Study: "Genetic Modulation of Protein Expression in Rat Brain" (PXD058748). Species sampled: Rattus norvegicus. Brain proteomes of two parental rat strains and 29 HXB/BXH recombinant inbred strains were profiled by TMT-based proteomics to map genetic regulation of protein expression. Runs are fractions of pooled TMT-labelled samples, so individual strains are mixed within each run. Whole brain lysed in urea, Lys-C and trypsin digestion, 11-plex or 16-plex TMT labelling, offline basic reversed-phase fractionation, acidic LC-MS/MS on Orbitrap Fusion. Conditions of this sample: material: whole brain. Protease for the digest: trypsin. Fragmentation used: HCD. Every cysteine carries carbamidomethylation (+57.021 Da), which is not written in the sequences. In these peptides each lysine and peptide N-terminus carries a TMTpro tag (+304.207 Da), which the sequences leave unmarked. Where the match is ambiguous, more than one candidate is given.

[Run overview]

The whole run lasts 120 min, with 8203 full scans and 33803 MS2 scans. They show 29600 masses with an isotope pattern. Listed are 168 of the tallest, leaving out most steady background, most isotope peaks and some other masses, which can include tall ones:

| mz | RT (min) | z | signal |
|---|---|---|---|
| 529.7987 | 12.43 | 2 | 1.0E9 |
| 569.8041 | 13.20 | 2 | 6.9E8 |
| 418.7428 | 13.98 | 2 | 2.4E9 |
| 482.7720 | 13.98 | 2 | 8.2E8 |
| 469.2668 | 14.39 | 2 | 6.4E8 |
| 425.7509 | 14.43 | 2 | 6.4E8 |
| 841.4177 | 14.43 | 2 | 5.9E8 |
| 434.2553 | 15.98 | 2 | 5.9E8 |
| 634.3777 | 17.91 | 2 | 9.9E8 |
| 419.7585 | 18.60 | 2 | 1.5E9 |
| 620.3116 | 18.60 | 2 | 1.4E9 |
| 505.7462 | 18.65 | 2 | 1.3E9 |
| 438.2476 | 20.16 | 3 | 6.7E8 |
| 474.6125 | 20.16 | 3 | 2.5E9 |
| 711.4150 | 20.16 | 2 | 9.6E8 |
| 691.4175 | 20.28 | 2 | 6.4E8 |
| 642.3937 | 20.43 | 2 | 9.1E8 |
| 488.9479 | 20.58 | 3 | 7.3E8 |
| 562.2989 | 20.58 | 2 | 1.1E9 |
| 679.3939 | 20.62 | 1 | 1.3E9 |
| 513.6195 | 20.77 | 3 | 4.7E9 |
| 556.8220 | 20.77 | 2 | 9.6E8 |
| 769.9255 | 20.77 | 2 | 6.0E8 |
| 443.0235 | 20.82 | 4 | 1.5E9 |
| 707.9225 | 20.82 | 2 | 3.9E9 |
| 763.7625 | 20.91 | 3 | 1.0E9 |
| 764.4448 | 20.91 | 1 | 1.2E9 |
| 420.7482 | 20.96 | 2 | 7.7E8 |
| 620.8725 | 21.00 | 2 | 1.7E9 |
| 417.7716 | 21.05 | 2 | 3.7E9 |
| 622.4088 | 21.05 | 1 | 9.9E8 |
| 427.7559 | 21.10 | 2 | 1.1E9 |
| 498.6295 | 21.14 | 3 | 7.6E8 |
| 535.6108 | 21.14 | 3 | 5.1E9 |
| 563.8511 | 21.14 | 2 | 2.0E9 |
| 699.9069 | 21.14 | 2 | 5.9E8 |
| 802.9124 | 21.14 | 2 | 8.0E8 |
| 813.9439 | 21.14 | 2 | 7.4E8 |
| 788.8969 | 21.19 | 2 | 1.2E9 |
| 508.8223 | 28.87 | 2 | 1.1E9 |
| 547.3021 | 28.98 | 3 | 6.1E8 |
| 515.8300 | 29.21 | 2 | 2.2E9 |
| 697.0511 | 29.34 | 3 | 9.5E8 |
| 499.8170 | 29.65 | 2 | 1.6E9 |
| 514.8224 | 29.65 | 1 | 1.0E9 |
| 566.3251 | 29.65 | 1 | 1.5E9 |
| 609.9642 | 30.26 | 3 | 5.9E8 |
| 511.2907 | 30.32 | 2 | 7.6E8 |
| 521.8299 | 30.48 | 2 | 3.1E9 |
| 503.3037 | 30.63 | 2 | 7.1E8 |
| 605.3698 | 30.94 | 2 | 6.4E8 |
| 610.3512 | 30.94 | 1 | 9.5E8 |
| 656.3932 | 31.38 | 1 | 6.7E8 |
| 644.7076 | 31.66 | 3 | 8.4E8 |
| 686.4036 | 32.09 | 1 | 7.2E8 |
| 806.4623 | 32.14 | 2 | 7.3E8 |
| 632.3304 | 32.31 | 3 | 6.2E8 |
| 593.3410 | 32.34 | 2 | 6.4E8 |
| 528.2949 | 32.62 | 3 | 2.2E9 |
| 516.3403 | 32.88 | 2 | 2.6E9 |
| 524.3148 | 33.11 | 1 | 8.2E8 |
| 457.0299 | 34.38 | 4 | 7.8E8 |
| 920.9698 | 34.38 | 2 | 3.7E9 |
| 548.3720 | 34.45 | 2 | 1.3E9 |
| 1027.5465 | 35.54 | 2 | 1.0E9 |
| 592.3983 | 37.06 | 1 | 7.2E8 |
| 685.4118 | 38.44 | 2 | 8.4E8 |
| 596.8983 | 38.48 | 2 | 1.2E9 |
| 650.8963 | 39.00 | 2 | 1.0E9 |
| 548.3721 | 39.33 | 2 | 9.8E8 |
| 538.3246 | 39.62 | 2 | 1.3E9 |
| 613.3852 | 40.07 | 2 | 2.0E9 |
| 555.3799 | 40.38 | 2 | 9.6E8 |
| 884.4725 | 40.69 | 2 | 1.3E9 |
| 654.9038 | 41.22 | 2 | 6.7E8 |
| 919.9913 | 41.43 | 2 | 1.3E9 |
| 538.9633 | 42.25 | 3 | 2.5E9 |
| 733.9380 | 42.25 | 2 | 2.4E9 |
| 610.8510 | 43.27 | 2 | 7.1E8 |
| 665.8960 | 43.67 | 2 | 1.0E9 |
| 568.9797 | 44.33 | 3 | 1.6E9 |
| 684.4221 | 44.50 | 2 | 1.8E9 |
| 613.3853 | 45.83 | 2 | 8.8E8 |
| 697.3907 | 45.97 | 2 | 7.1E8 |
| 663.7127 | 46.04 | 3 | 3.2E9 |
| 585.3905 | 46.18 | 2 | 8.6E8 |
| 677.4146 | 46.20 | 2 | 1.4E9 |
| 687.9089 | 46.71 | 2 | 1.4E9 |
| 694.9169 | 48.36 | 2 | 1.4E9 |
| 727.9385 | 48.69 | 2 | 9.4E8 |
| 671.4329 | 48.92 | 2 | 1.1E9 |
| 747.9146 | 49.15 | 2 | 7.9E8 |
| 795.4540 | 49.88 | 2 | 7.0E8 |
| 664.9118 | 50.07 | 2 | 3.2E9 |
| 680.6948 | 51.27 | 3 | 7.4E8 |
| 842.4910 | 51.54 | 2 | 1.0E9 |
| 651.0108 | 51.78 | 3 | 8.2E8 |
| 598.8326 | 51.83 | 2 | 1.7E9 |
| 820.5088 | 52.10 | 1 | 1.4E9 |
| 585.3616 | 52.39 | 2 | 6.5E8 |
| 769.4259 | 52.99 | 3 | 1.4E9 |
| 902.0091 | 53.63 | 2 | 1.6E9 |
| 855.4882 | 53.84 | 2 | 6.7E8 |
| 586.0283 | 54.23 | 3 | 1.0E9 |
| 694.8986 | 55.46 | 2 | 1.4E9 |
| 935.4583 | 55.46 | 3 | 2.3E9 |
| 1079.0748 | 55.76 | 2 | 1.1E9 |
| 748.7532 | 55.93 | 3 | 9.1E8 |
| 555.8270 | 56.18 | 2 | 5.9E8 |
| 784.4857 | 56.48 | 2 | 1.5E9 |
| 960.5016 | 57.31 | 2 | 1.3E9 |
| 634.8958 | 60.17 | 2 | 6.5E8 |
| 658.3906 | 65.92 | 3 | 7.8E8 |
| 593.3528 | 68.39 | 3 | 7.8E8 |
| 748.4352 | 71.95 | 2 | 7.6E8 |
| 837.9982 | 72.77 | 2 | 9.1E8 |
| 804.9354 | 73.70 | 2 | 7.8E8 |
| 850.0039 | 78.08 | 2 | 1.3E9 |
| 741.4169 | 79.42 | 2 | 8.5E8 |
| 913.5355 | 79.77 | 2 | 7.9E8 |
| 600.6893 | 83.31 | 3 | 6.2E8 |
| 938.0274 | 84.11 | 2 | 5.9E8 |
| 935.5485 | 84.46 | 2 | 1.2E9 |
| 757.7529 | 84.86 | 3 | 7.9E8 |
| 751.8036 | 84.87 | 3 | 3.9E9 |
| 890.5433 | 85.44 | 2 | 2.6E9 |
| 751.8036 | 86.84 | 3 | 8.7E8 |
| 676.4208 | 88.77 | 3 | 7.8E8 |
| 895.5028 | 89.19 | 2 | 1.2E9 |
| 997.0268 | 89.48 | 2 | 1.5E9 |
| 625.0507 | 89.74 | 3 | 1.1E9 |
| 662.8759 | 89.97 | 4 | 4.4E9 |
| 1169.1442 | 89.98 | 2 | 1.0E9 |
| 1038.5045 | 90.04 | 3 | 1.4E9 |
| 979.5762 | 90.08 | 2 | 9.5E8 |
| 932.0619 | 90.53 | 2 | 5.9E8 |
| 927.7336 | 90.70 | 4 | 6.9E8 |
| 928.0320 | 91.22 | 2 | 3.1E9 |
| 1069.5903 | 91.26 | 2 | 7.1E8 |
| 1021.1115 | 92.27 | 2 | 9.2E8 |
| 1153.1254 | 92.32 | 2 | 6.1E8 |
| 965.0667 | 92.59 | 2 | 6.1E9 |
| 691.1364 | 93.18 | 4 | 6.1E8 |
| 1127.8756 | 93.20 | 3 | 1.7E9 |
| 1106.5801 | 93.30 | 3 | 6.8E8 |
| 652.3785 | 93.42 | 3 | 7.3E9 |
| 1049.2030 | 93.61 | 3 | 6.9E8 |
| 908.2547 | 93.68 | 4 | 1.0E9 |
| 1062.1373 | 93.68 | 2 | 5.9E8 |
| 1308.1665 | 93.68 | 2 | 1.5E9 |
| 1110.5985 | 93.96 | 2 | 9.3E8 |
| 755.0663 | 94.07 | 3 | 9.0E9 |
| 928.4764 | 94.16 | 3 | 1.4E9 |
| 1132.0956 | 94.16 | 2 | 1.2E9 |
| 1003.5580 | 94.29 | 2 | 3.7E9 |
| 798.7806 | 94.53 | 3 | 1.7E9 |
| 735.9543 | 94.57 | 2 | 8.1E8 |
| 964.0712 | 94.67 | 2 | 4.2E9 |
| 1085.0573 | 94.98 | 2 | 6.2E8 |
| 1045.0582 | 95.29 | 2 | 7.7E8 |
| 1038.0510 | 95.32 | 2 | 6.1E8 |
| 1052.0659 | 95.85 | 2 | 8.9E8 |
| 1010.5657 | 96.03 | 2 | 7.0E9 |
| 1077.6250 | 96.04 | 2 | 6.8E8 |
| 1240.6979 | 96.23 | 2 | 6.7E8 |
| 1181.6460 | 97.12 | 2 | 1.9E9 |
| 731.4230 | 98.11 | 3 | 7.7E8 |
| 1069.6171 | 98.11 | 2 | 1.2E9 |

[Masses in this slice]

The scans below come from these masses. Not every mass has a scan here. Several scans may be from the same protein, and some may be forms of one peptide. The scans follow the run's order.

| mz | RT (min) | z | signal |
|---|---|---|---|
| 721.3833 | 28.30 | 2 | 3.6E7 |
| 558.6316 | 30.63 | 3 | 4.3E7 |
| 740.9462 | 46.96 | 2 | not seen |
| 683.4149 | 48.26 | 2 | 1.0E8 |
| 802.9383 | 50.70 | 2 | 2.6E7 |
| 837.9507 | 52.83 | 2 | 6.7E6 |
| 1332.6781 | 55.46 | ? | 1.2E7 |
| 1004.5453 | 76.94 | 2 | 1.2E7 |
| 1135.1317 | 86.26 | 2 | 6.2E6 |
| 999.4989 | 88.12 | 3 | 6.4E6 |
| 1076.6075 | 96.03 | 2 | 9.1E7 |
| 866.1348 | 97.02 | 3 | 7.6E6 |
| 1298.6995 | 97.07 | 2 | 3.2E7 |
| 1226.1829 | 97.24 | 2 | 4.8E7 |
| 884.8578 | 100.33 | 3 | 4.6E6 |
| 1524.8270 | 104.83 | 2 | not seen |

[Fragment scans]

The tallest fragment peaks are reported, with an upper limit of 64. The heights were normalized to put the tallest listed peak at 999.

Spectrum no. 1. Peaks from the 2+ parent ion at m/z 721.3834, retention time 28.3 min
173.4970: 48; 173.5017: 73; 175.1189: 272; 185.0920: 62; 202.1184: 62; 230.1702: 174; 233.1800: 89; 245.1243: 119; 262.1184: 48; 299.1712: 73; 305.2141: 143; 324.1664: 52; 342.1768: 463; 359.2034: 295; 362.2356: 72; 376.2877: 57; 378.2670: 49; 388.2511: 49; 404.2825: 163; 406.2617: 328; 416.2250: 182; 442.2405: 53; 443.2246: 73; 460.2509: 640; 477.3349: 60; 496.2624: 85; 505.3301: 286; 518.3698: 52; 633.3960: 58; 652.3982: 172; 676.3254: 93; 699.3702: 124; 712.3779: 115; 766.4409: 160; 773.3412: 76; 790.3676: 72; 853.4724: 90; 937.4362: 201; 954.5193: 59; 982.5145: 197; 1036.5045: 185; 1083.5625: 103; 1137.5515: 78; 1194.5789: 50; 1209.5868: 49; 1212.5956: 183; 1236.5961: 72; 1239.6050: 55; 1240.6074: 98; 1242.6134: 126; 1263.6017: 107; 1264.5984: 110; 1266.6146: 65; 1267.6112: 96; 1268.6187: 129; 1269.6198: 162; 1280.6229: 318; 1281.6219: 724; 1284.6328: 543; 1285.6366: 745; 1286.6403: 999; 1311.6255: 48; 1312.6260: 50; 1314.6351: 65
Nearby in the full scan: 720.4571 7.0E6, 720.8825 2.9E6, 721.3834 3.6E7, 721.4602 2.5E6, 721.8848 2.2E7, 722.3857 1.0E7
Plausible peptides:
#1 TVFNSETPSR (99%)
Labelled peaks:
* 175.1189 = y1+
* 245.1243 = y2-NH3+
* 305.2141 = whole tag
* 342.1768 = y3-NH3+
* 359.2034 = y3+
* 378.2670 = a1+
* 406.2617 = b1+
* 442.2405 = y4-H2O+
* 443.2246 = y4-NH3+
* 460.2509 = y4+
* 477.3349 = a2+
* 505.3301 = b2+
* 652.3982 = b3+
* 676.3254 = y6+
* 712.3779 = precursor-H2O++
* 766.4409 = b4+
* 773.3412 = y7-NH3+
* 790.3676 = y7+
* 853.4724 = b5+
* 937.4362 = y8+
* 954.5193 = a6+
* 982.5145 = b6+
* 1036.5045 = y9+
* 1083.5625 = b7+

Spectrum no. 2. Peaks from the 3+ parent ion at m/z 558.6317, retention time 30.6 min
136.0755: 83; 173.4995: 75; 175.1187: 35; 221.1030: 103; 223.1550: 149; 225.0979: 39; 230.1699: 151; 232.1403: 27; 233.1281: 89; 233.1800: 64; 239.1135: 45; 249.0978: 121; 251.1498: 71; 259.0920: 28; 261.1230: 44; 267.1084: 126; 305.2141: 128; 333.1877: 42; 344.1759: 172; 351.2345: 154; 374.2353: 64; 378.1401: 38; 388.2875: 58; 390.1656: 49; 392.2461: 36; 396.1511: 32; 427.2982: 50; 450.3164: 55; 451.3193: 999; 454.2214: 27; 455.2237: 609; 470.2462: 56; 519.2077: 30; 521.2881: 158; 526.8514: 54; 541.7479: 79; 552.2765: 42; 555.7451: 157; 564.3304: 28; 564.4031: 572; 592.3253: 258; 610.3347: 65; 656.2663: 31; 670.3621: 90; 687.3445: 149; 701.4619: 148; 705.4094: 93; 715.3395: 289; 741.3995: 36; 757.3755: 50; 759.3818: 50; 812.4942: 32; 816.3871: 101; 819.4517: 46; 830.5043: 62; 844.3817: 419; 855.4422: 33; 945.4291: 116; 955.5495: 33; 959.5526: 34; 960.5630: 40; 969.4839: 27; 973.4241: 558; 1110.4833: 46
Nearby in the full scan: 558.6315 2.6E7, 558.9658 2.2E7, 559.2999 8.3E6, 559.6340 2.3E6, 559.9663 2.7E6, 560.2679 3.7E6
Plausible peptides:
#1 SEALNNAISHTGR (90%)
Labelled peaks:
* 175.1187 = y1+
* 232.1403 = y2+
* 305.2141 = whole tag
* 333.1877 = y3+
* 392.2461 = b1+
* 470.2462 = y4+
* 521.2881 = b2+
* 564.3304 = a3+
* 592.3253 = b3+
* 670.3621 = y6+
* 705.4094 = b4+
* 741.3995 = y7+
* 819.4517 = b5+
* 855.4422 = y8+
* 969.4839 = y9+

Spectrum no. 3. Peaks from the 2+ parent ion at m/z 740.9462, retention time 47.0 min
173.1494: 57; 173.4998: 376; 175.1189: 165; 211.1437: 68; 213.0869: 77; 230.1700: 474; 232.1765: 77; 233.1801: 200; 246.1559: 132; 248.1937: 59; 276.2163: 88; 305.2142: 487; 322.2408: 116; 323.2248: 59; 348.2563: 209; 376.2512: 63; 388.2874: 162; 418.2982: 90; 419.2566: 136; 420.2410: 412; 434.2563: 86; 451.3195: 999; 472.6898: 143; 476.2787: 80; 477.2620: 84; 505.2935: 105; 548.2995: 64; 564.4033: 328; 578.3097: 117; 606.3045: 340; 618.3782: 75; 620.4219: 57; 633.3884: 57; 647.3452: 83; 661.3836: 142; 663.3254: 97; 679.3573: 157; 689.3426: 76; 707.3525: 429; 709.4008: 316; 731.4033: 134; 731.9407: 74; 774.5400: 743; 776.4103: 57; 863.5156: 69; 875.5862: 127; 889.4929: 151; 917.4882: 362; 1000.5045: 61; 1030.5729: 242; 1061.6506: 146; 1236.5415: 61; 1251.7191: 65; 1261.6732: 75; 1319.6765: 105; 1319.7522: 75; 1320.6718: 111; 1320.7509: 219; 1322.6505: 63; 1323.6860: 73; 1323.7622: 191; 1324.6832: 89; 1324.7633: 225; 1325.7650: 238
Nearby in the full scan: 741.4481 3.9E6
Plausible peptides:
#1 DGETPLIK (99%)
Labelled peaks:
* 211.1437 = internal-PL
* 305.2142 = whole tag
* 420.2410 = b1+
* 451.3195 = y1+
* 477.2620 = b2+
* 564.4033 = y2+
* 578.3097 = a3+
* 606.3045 = b3+
* 679.3573 = a4+
* 689.3426 = b4-H2O+
* 707.3525 = b4+
* 731.9407 = precursor-H2O++
* 774.5400 = y4+
* 875.5862 = y5+
* 889.4929 = a6+
* 917.4882 = b6+
* 1030.5729 = b7+
* 1061.6506 = y7+

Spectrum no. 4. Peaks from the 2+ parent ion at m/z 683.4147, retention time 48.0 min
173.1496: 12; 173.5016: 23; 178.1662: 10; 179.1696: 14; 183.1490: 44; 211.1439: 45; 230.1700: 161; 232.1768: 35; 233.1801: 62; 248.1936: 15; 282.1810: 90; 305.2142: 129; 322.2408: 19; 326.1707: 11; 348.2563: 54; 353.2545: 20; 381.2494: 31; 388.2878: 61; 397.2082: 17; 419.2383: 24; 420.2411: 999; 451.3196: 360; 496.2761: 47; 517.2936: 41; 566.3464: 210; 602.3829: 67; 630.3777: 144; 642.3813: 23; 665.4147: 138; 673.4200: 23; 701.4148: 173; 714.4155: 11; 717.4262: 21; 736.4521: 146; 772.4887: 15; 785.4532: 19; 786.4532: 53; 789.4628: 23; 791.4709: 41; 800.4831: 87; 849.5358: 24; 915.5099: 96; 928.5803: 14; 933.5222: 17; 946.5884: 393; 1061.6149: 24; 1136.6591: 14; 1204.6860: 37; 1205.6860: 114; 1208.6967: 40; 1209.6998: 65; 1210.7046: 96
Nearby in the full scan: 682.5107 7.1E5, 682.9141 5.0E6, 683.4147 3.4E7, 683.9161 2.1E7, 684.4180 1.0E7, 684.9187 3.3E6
Plausible peptides:
#1 DPLAVDK (99%)
Labelled peaks:
* 183.1490 = internal-PL-CO
* 211.1439 = internal-PL
* 282.1810 = internal-PLA
* 305.2142 = whole tag
* 381.2494 = internal-PLAV
* 420.2411 = b1+
* 451.3196 = y1+
* 496.2761 = internal-PLAVD
* 517.2936 = b2+
* 566.3464 = y2+
* 602.3829 = a3+
* 630.3777 = b3+
* 665.4147 = y3+
* 673.4200 = a4+
* 701.4148 = b4+
* 736.4521 = y4+
* 772.4887 = a5+
* 800.4831 = b5+
* 849.5358 = y5+
* 915.5099 = b6+
* 928.5803 = y6-H2O+
* 946.5884 = y6+

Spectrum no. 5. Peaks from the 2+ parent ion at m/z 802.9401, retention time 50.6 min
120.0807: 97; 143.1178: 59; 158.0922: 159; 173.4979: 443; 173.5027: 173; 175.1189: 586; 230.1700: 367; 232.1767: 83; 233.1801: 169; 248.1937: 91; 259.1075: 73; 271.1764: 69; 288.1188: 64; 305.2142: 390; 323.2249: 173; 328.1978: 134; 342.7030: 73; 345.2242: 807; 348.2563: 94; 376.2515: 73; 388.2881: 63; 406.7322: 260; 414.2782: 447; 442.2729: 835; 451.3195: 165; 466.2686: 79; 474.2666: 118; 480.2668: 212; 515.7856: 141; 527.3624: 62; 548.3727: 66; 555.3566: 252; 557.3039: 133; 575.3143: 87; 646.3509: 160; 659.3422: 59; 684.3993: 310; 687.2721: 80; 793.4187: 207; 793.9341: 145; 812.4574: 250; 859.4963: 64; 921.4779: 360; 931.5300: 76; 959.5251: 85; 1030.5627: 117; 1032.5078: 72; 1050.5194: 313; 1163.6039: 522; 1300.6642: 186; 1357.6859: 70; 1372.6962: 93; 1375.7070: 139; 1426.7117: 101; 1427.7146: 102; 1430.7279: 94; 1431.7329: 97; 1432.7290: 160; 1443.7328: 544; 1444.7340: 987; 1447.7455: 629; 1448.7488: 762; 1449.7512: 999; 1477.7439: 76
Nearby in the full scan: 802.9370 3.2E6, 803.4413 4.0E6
Plausible peptides:
#1 HLEQFATEGLR (99%)
Labelled peaks:
* 120.0807 = Imm-F
* 158.0922 = y1-NH3+
* 175.1189 = y1+
* 271.1764 = y2-NH3+
* 288.1188 = internal-TEG
* 305.2142 = whole tag
* 328.1978 = y3-NH3+
* 345.2242 = y3+
* 414.2782 = a1+
* 442.2729 = b1+
* 474.2666 = y4+
* 480.2668 = b5++
* 515.7856 = b6++
* 527.3624 = a2+
* 555.3566 = b2+
* 557.3039 = y5-H2O+
* 575.3143 = y5+
* 646.3509 = y6+
* 659.3422 = b9++
* 684.3993 = b3+
* 793.4187 = y7+
* 793.9341 = precursor-H2O++
* 812.4574 = b4+
* 921.4779 = y8+
* 931.5300 = a5+
* 959.5251 = b5+
* 1030.5627 = b6+
* 1032.5078 = y9-H2O+
* 1050.5194 = y9+
* 1163.6039 = y10+

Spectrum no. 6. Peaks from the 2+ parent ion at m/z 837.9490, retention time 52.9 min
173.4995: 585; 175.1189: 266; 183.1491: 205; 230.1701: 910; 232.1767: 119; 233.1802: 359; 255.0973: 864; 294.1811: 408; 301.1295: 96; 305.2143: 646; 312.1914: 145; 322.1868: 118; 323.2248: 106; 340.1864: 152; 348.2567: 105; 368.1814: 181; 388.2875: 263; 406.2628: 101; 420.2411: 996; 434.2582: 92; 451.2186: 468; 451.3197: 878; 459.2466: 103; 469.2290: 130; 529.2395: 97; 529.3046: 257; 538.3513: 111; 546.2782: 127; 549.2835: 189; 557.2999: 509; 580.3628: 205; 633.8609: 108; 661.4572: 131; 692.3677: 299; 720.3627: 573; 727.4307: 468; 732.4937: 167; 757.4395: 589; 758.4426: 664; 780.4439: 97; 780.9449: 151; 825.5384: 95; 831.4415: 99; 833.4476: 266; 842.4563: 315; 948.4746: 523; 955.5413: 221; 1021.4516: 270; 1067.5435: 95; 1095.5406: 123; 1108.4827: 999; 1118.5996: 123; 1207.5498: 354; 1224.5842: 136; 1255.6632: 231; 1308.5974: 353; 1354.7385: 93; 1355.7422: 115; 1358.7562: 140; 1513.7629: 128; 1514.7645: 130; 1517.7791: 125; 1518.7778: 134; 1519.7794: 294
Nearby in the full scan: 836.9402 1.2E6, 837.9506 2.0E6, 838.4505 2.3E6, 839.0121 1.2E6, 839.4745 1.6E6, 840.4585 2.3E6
Plausible peptides:
#1 DHYLDFEK (99%)
Labelled peaks:
* 305.2143 = whole tag
* 420.2411 = b1+
* 451.3197 = y1+
* 529.2395 = internal-HYLD
* 529.3046 = a2+
* 557.2999 = b2+
* 580.3628 = y2+
* 692.3677 = a3+
* 720.3627 = b3+
* 727.4307 = y3+
* 833.4476 = b4+
* 842.4563 = y4+
* 948.4746 = b5+
* 955.5413 = y5+
* 1067.5435 = a6+
* 1095.5406 = b6+
* 1118.5996 = y6+
* 1224.5842 = b7+
* 1255.6632 = y7+

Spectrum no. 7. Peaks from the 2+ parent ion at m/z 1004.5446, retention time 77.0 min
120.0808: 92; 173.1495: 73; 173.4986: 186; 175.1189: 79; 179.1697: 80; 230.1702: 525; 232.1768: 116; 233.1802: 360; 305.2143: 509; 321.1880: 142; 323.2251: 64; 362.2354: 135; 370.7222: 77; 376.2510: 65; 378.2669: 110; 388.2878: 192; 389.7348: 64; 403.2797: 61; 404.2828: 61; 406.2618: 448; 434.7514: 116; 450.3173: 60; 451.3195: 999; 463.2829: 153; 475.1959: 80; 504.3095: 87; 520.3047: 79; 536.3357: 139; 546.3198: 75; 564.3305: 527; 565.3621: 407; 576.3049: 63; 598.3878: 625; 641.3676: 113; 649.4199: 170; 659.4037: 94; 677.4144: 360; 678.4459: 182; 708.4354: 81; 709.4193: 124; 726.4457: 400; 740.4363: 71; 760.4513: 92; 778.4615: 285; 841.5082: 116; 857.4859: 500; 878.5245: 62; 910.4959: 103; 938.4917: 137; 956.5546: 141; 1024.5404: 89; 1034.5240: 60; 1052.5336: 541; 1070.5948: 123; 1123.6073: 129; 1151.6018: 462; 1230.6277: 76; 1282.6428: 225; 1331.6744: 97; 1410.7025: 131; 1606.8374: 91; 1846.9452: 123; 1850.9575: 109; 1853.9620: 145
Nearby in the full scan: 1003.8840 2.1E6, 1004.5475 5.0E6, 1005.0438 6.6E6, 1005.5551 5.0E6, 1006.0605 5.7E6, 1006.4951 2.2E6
Plausible peptides:
#1 TGTLTCNVMQFK (99%)
Labelled peaks:
* 120.0808 = Imm-F
* 305.2143 = whole tag
* 378.2669 = a1+
* 406.2618 = b1+
* 451.3195 = y1+
* 463.2829 = b2+
* 475.1959 = internal-TCNV
* 536.3357 = a3+
* 546.3198 = b3-H2O+
* 564.3305 = b3+
* 598.3878 = y2+
* 649.4199 = a4+
* 659.4037 = b4-H2O+
* 677.4144 = b4+
* 708.4354 = y3-H2O+
* 709.4193 = y3-NH3+
* 726.4457 = y3+
* 760.4513 = b5-H2O+
* 778.4615 = b5+
* 857.4859 = y4+
* 910.4959 = a6+
* 938.4917 = b6+
* 956.5546 = y5+
* 1024.5404 = a7+
* 1034.5240 = b7-H2O+
* 1052.5336 = b7+
* 1070.5948 = y6+
* 1123.6073 = a8+
* 1151.6018 = b8+
* 1230.6277 = y7+
* 1282.6428 = b9+
* 1331.6744 = y8+
* 1410.7025 = b10+

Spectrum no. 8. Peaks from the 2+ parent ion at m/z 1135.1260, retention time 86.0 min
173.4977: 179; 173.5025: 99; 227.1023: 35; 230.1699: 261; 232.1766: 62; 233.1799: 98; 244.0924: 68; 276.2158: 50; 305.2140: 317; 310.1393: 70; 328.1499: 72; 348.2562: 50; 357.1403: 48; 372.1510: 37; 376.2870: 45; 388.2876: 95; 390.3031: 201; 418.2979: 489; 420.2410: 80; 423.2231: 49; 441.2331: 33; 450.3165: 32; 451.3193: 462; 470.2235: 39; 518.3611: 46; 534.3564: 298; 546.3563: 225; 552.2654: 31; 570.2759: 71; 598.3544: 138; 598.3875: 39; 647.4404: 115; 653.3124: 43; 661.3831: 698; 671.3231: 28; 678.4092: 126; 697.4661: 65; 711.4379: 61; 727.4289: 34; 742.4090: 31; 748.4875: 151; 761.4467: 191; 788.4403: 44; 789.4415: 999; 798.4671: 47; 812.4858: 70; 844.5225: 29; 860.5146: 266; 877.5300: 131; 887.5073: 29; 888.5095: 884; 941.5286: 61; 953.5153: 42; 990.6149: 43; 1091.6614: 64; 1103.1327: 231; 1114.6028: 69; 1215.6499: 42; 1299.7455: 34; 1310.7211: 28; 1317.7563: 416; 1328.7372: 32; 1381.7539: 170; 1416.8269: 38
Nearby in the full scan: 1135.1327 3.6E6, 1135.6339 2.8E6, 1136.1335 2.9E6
Plausible peptides:
#1 LQDQVPETIETLM(+15.99)K (90%)
Labelled peaks:
* 227.1023 = internal-PE
* 244.0924 = internal-QD
* 305.2140 = whole tag
* 310.1393 = internal-PET-H2O
* 328.1499 = internal-PET
* 372.1510 = internal-QDQ
* 390.3031 = a1+
* 418.2979 = b1+
* 441.2331 = internal-PETI
* 451.3193 = y1+
* 518.3611 = a2+
* 534.3564 = y2-CH4SO+
* 546.3563 = b2+
* 570.2759 = internal-PETIE
* 598.3544 = y2+
* 647.4404 = y3-CH4SO+
* 661.3831 = b3+
* 671.3231 = internal-PETIET
* 711.4379 = y3+
* 748.4875 = y4-CH4SO+
* 761.4467 = a4+
* 789.4415 = b4+
* 812.4858 = y4+
* 860.5146 = a5+
* 877.5300 = y5-CH4SO+
* 888.5095 = b5+
* 941.5286 = y5+
* 990.6149 = y6-CH4SO+
* 1091.6614 = y7-CH4SO+
* 1103.1327 = precursor-CH4SO++
* 1114.6028 = b7+
* 1215.6499 = b8+
* 1310.7211 = b9-H2O+
* 1317.7563 = y9-CH4SO+
* 1328.7372 = b9+
* 1381.7539 = y9+
* 1416.8269 = y10-CH4SO+

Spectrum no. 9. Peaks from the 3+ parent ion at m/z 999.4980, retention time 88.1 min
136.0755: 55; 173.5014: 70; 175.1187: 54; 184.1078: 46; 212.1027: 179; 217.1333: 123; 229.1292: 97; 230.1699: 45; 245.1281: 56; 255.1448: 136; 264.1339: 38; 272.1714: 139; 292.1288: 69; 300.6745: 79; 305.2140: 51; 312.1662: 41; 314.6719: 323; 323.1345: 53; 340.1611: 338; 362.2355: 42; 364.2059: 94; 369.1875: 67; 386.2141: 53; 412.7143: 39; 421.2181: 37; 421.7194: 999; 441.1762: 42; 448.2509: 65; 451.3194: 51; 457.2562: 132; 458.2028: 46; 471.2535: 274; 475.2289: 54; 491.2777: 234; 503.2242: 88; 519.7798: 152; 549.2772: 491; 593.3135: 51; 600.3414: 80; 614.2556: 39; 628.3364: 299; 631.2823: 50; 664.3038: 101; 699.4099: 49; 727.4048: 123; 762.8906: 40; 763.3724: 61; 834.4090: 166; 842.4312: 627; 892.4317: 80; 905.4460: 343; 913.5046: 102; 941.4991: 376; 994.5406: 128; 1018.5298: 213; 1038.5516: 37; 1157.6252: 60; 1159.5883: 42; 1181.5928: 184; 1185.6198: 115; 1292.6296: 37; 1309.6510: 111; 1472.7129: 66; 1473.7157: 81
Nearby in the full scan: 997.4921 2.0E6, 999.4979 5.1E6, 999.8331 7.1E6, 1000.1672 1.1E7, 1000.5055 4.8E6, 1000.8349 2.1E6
Plausible peptides:
#1 GEHVDVPFPNQYQYIAAVDYNPR (99%)
Labelled peaks:
* 136.0755 = Imm-Y
* 175.1187 = y1+
* 184.1078 = internal-PN-CO
* 212.1027 = internal-PN
* 217.1333 = internal-PF-CO
* 245.1281 = internal-PF
* 255.1448 = y2-NH3+
* 264.1339 = internal-QY-CO
* 272.1714 = y2+
* 292.1288 = internal-QY
* 305.2140 = whole tag
* 314.6719 = b3++
* 340.1611 = internal-PNQ
* 362.2355 = b1+
* 364.2059 = b4++
* 369.1875 = y3-NH3+
* 386.2141 = y3+
* 412.7143 = b5-H2O++
* 421.7194 = b5++
* 471.2535 = b6++
* 491.2777 = b2+
* 503.2242 = internal-PNQY
* 519.7798 = b7++
* 549.2772 = y4+
* 593.3135 = b8++
* 600.3414 = a3+
* 628.3364 = b3+
* 631.2823 = internal-PNQYQ
* 664.3038 = y5+
* 699.4099 = a4+
* 727.4048 = b4+
* 762.8906 = b11++
* 763.3724 = y6+
* 834.4090 = y7+
* 842.4312 = b5+
* 905.4460 = y8+
* 913.5046 = a6+
* 941.4991 = b6+
* 1018.5298 = y9+
* 1038.5516 = b7+
* 1157.6252 = a8+
* 1181.5928 = y10+
* 1185.6198 = b8+
* 1292.6296 = y11-NH3+
* 1309.6510 = y11+
* 1472.7129 = y12+
* 1473.7157 = y12+ 13C

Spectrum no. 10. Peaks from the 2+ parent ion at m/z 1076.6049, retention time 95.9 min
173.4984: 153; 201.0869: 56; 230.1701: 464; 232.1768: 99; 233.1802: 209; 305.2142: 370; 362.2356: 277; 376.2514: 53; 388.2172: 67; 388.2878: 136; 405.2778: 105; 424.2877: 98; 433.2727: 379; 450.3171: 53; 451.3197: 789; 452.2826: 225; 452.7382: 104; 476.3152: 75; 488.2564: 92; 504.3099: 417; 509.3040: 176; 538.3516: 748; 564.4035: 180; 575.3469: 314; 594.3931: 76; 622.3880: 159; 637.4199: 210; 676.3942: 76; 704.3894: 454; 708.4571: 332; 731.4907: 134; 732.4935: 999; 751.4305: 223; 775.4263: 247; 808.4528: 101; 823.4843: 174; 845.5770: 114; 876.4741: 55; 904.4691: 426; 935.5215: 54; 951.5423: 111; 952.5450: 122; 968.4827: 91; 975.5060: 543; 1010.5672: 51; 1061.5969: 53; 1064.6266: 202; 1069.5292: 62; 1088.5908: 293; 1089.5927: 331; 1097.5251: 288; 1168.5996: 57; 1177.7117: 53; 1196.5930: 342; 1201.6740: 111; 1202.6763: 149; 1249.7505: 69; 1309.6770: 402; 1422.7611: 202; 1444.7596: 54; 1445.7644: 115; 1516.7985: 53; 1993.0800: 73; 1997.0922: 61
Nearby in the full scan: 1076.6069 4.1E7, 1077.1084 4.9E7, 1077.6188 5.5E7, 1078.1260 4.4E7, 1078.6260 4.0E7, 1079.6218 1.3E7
Plausible peptides:
#1 GAAAEAEAILQDAVSK (99%)
Labelled peaks:
* 201.0869 = internal-AE
* 305.2142 = whole tag
* 362.2356 = b1+
* 405.2778 = a2+
* 433.2727 = b2+
* 451.3197 = y1+
* 476.3152 = a3+
* 504.3099 = b3+
* 538.3516 = y2+
* 575.3469 = b4+
* 637.4199 = y3+
* 676.3942 = a5+
* 704.3894 = b5+
* 708.4571 = y4+
* 775.4263 = b6+
* 823.4843 = y5+
* 876.4741 = a7+
* 904.4691 = b7+
* 951.5423 = y6+
* 952.5450 = y6+ 13C
* 975.5060 = b8+
* 1064.6266 = y7+
* 1088.5908 = b9+
* 1089.5927 = b9+ 13C
* 1177.7117 = y8+
* 1201.6740 = b10+
* 1202.6763 = b10+ 13C
* 1444.7596 = b12+

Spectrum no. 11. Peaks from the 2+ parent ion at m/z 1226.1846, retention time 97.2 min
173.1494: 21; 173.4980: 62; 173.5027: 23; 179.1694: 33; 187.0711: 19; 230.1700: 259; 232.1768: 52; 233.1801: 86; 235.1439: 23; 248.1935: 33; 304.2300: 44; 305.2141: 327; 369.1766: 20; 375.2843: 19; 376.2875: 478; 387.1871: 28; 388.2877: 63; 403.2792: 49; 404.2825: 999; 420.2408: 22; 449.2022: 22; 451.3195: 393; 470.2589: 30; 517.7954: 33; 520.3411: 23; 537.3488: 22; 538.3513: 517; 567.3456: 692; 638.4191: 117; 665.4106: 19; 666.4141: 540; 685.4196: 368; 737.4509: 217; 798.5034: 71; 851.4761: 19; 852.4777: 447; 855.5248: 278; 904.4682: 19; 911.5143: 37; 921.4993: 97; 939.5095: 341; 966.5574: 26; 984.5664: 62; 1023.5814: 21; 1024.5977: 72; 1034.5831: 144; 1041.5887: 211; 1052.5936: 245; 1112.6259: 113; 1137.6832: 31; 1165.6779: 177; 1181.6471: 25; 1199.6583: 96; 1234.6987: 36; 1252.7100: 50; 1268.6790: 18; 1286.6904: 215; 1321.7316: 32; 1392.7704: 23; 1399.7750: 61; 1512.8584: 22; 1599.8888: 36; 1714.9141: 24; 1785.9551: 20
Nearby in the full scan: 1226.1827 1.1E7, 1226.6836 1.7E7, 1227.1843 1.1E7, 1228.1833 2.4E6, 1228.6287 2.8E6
Plausible peptides:
#1 VYVADSLISSAGEGLFSK (99%)
Labelled peaks:
* 187.0711 = internal-AD
* 305.2141 = whole tag
* 376.2875 = a1+
* 387.1871 = internal-ADSL
* 404.2825 = b1+
* 449.2022 = internal-YVAD
* 451.3195 = y1+
* 520.3411 = y2-H2O+
* 538.3513 = y2+
* 567.3456 = b2+
* 638.4191 = a3+
* 666.4141 = b3+
* 685.4196 = y3+
* 737.4509 = b4+
* 798.5034 = y4+
* 852.4777 = b5+
* 855.5248 = y5+
* 911.5143 = a6+
* 921.4993 = b6-H2O+
* 939.5095 = b6+
* 966.5574 = y6-H2O+
* 984.5664 = y6+
* 1023.5814 = y7-H2O+
* 1024.5977 = a7+
* 1034.5831 = b7-H2O+
* 1041.5887 = y7+
* 1052.5936 = b7+
* 1112.6259 = y8+
* 1137.6832 = a8+
* 1165.6779 = b8+
* 1181.6471 = y9-H2O+
* 1199.6583 = y9+
* 1234.6987 = b9-H2O+
* 1252.7100 = b9+
* 1268.6790 = y10-H2O+
* 1286.6904 = y10+
* 1321.7316 = b10-H2O+
* 1392.7704 = b11-H2O+
* 1399.7750 = y11+
* 1512.8584 = y12+
* 1599.8888 = y13+
* 1714.9141 = y14+
* 1785.9551 = y15+

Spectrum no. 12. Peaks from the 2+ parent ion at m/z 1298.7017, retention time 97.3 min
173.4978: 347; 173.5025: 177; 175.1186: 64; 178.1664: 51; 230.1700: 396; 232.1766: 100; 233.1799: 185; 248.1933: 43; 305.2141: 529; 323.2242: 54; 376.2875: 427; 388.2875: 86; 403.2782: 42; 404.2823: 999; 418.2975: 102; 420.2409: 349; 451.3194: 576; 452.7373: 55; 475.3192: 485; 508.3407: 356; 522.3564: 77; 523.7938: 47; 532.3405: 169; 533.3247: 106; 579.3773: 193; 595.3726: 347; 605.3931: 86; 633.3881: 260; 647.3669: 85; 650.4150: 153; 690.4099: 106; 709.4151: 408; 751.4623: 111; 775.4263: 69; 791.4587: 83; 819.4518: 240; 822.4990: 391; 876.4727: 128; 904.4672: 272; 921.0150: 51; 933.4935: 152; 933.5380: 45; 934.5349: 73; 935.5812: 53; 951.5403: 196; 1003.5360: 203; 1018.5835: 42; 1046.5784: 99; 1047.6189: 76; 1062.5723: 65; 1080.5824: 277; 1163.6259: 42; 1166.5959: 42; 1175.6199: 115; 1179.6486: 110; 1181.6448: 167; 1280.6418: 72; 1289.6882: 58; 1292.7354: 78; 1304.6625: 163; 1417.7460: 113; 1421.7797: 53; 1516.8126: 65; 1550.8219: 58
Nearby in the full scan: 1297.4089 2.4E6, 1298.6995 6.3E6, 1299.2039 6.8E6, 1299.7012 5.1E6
Plausible peptides:
#1 VAGTGEGGLEELVEELNSGK (99%)
Labelled peaks:
* 305.2141 = whole tag
* 376.2875 = a1+
* 404.2823 = b1+
* 451.3194 = y1+
* 475.3192 = b2+
* 508.3407 = y2+
* 532.3405 = b3+
* 595.3726 = y3+
* 605.3931 = a4+
* 633.3881 = b4+
* 690.4099 = b5+
* 709.4151 = y4+
* 791.4587 = a6+
* 819.4518 = b6+
* 822.4990 = y5+
* 876.4727 = b7+
* 933.4935 = b8+
* 933.5380 = y6-H2O+
* 951.5403 = y6+
* 1018.5835 = a9+
* 1046.5784 = b9+
* 1062.5723 = y7-H2O+
* 1080.5824 = y7+
* 1175.6199 = b10+
* 1179.6486 = y8+
* 1289.6882 = precursor-H2O++
* 1292.7354 = y9+
* 1304.6625 = b11+
* 1417.7460 = b12+
* 1421.7797 = y10+
* 1516.8126 = b13+
* 1550.8219 = y11+

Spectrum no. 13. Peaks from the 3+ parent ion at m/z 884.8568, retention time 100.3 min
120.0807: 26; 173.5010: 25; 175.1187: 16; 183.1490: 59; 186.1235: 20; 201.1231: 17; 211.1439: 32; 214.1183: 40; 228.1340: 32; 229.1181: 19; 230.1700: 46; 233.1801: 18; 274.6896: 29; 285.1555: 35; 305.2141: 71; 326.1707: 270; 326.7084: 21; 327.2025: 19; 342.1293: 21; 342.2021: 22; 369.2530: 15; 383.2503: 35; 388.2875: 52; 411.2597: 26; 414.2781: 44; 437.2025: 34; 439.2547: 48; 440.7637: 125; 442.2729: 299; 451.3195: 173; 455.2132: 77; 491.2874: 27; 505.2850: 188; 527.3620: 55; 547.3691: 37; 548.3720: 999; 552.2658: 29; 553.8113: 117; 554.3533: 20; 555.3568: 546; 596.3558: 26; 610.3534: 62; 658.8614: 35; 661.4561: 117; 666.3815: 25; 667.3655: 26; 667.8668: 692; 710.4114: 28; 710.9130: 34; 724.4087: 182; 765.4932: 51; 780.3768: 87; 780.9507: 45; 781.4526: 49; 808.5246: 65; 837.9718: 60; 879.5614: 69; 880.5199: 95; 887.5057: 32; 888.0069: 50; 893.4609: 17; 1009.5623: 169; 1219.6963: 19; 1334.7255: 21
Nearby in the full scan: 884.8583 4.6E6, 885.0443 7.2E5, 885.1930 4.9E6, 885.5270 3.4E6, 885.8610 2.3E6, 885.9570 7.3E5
Plausible peptides:
#1 HIPLDEPIDLLNVAFLPK (99%)
Labelled peaks:
* 120.0807 = Imm-F
* 183.1490 = internal-IP-CO
* 186.1235 = internal-NV-CO
* 201.1231 = internal-LD-CO
* 211.1439 = internal-IP
* 214.1183 = internal-NV
* 228.1340 = internal-LN
* 229.1181 = internal-LD
* 274.6896 = y2++
* 285.1555 = internal-NVA
* 305.2141 = whole tag
* 326.1707 = internal-PLD
* 326.7084 = b3++
* 327.2025 = internal-LNV
* 342.1293 = internal-DEP
* 342.2021 = internal-IDL
* 383.2503 = b4++
* 414.2781 = a1+
* 439.2547 = internal-IPLD
* 440.7637 = b5++
* 442.2729 = b1+
* 451.3195 = y1+
* 455.2132 = internal-PLDE
* 505.2850 = b6++
* 527.3620 = a2+
* 548.3720 = y2+
* 552.2658 = internal-PLDEP
* 553.8113 = b7++
* 555.3568 = b2+
* 610.3534 = b8++
* 658.8614 = b9-H2O++
* 661.4561 = y3+
* 666.3815 = internal-PIDLLN
* 667.8668 = b9++
* 724.4087 = b10++
* 765.4932 = b4+
* 780.9507 = b11++
* 781.4526 = b11++ 13C
* 808.5246 = y4+
* 837.9718 = b12++
* 879.5614 = y5+
* 880.5199 = b5+
* 887.5057 = b13++
* 888.0069 = b13++ 13C
* 1009.5623 = b6+
* 1219.6963 = b8+
* 1334.7255 = b9+

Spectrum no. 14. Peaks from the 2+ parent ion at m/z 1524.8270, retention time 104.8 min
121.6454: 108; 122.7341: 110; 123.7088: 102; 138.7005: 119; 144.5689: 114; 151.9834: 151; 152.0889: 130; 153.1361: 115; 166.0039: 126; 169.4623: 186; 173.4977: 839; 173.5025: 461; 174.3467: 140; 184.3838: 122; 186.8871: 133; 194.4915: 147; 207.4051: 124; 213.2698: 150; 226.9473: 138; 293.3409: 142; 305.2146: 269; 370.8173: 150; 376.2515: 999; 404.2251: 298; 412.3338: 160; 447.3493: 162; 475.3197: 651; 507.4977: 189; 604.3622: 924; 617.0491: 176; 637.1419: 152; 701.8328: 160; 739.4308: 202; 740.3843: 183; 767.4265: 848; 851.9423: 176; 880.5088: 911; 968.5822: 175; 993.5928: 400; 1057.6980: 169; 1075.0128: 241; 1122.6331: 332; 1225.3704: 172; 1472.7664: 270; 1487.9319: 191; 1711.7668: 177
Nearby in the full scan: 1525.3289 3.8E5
Plausible peptides:
#1 AVEYLLELNNIIESQQQLLETQR (90%)
Labelled peaks:
* 305.2146 = whole tag
* 376.2515 = b1+
* 404.2251 = y3+
* 475.3197 = b2+
* 604.3622 = b3+
* 739.4308 = a4+
* 767.4265 = b4+
* 880.5088 = b5+
* 993.5928 = b6+
* 1122.6331 = b7+
* 1472.7664 = y12+

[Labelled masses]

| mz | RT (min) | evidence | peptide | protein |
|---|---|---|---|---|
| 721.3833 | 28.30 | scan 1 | TVFNSETPSR | Tom1 |
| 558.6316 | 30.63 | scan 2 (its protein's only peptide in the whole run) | SEALNNAISHTGR | Snx33 (rests on one peptide) |
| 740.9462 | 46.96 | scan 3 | DGETPLIK | Kidins220 |
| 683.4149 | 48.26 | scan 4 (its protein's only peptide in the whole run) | DPLAVDK | S100a10 (rests on one peptide) |
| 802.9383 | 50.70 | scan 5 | HLEQFATEGLR | Atp8a1 |
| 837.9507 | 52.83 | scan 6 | DHYLDFEK | Psd3 |
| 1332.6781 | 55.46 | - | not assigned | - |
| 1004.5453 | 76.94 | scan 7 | TGTLTCNVMQFK | Atp8a1 |
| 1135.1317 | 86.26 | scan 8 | LQDQVPETIETLM(+15.99)K | Atp8a1 |
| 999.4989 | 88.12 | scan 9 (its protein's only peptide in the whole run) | GEHVDVPFPNQYQYIAAVDYNPR | Adgrl2 (rests on one peptide) |
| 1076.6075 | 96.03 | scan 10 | GAAAEAEAILQDAVSK | Hip1r |
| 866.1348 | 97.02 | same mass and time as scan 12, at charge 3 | VAGTGEGGLEELVEELNSGK | Dbnl |
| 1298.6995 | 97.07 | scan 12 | VAGTGEGGLEELVEELNSGK | Dbnl |
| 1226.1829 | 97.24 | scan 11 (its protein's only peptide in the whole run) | VYVADSLISSAGEGLFSK | Setd7 (rests on one peptide) |
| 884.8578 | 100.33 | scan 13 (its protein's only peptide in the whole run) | HIPLDEPIDLLNVAFLPK | Asnsd1 (rests on one peptide) |
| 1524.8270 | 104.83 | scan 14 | AVEYLLELNNIIESQQQLLETQR | Iqsec2 |

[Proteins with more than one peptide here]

- Scans 5, 7 and 8: 3 peptides of Phospholipid-transporting ATPase (Atp8a1, A6JDA0). These scans cover residues 411-422, 580-590 and 648-661 of its 1088 residues.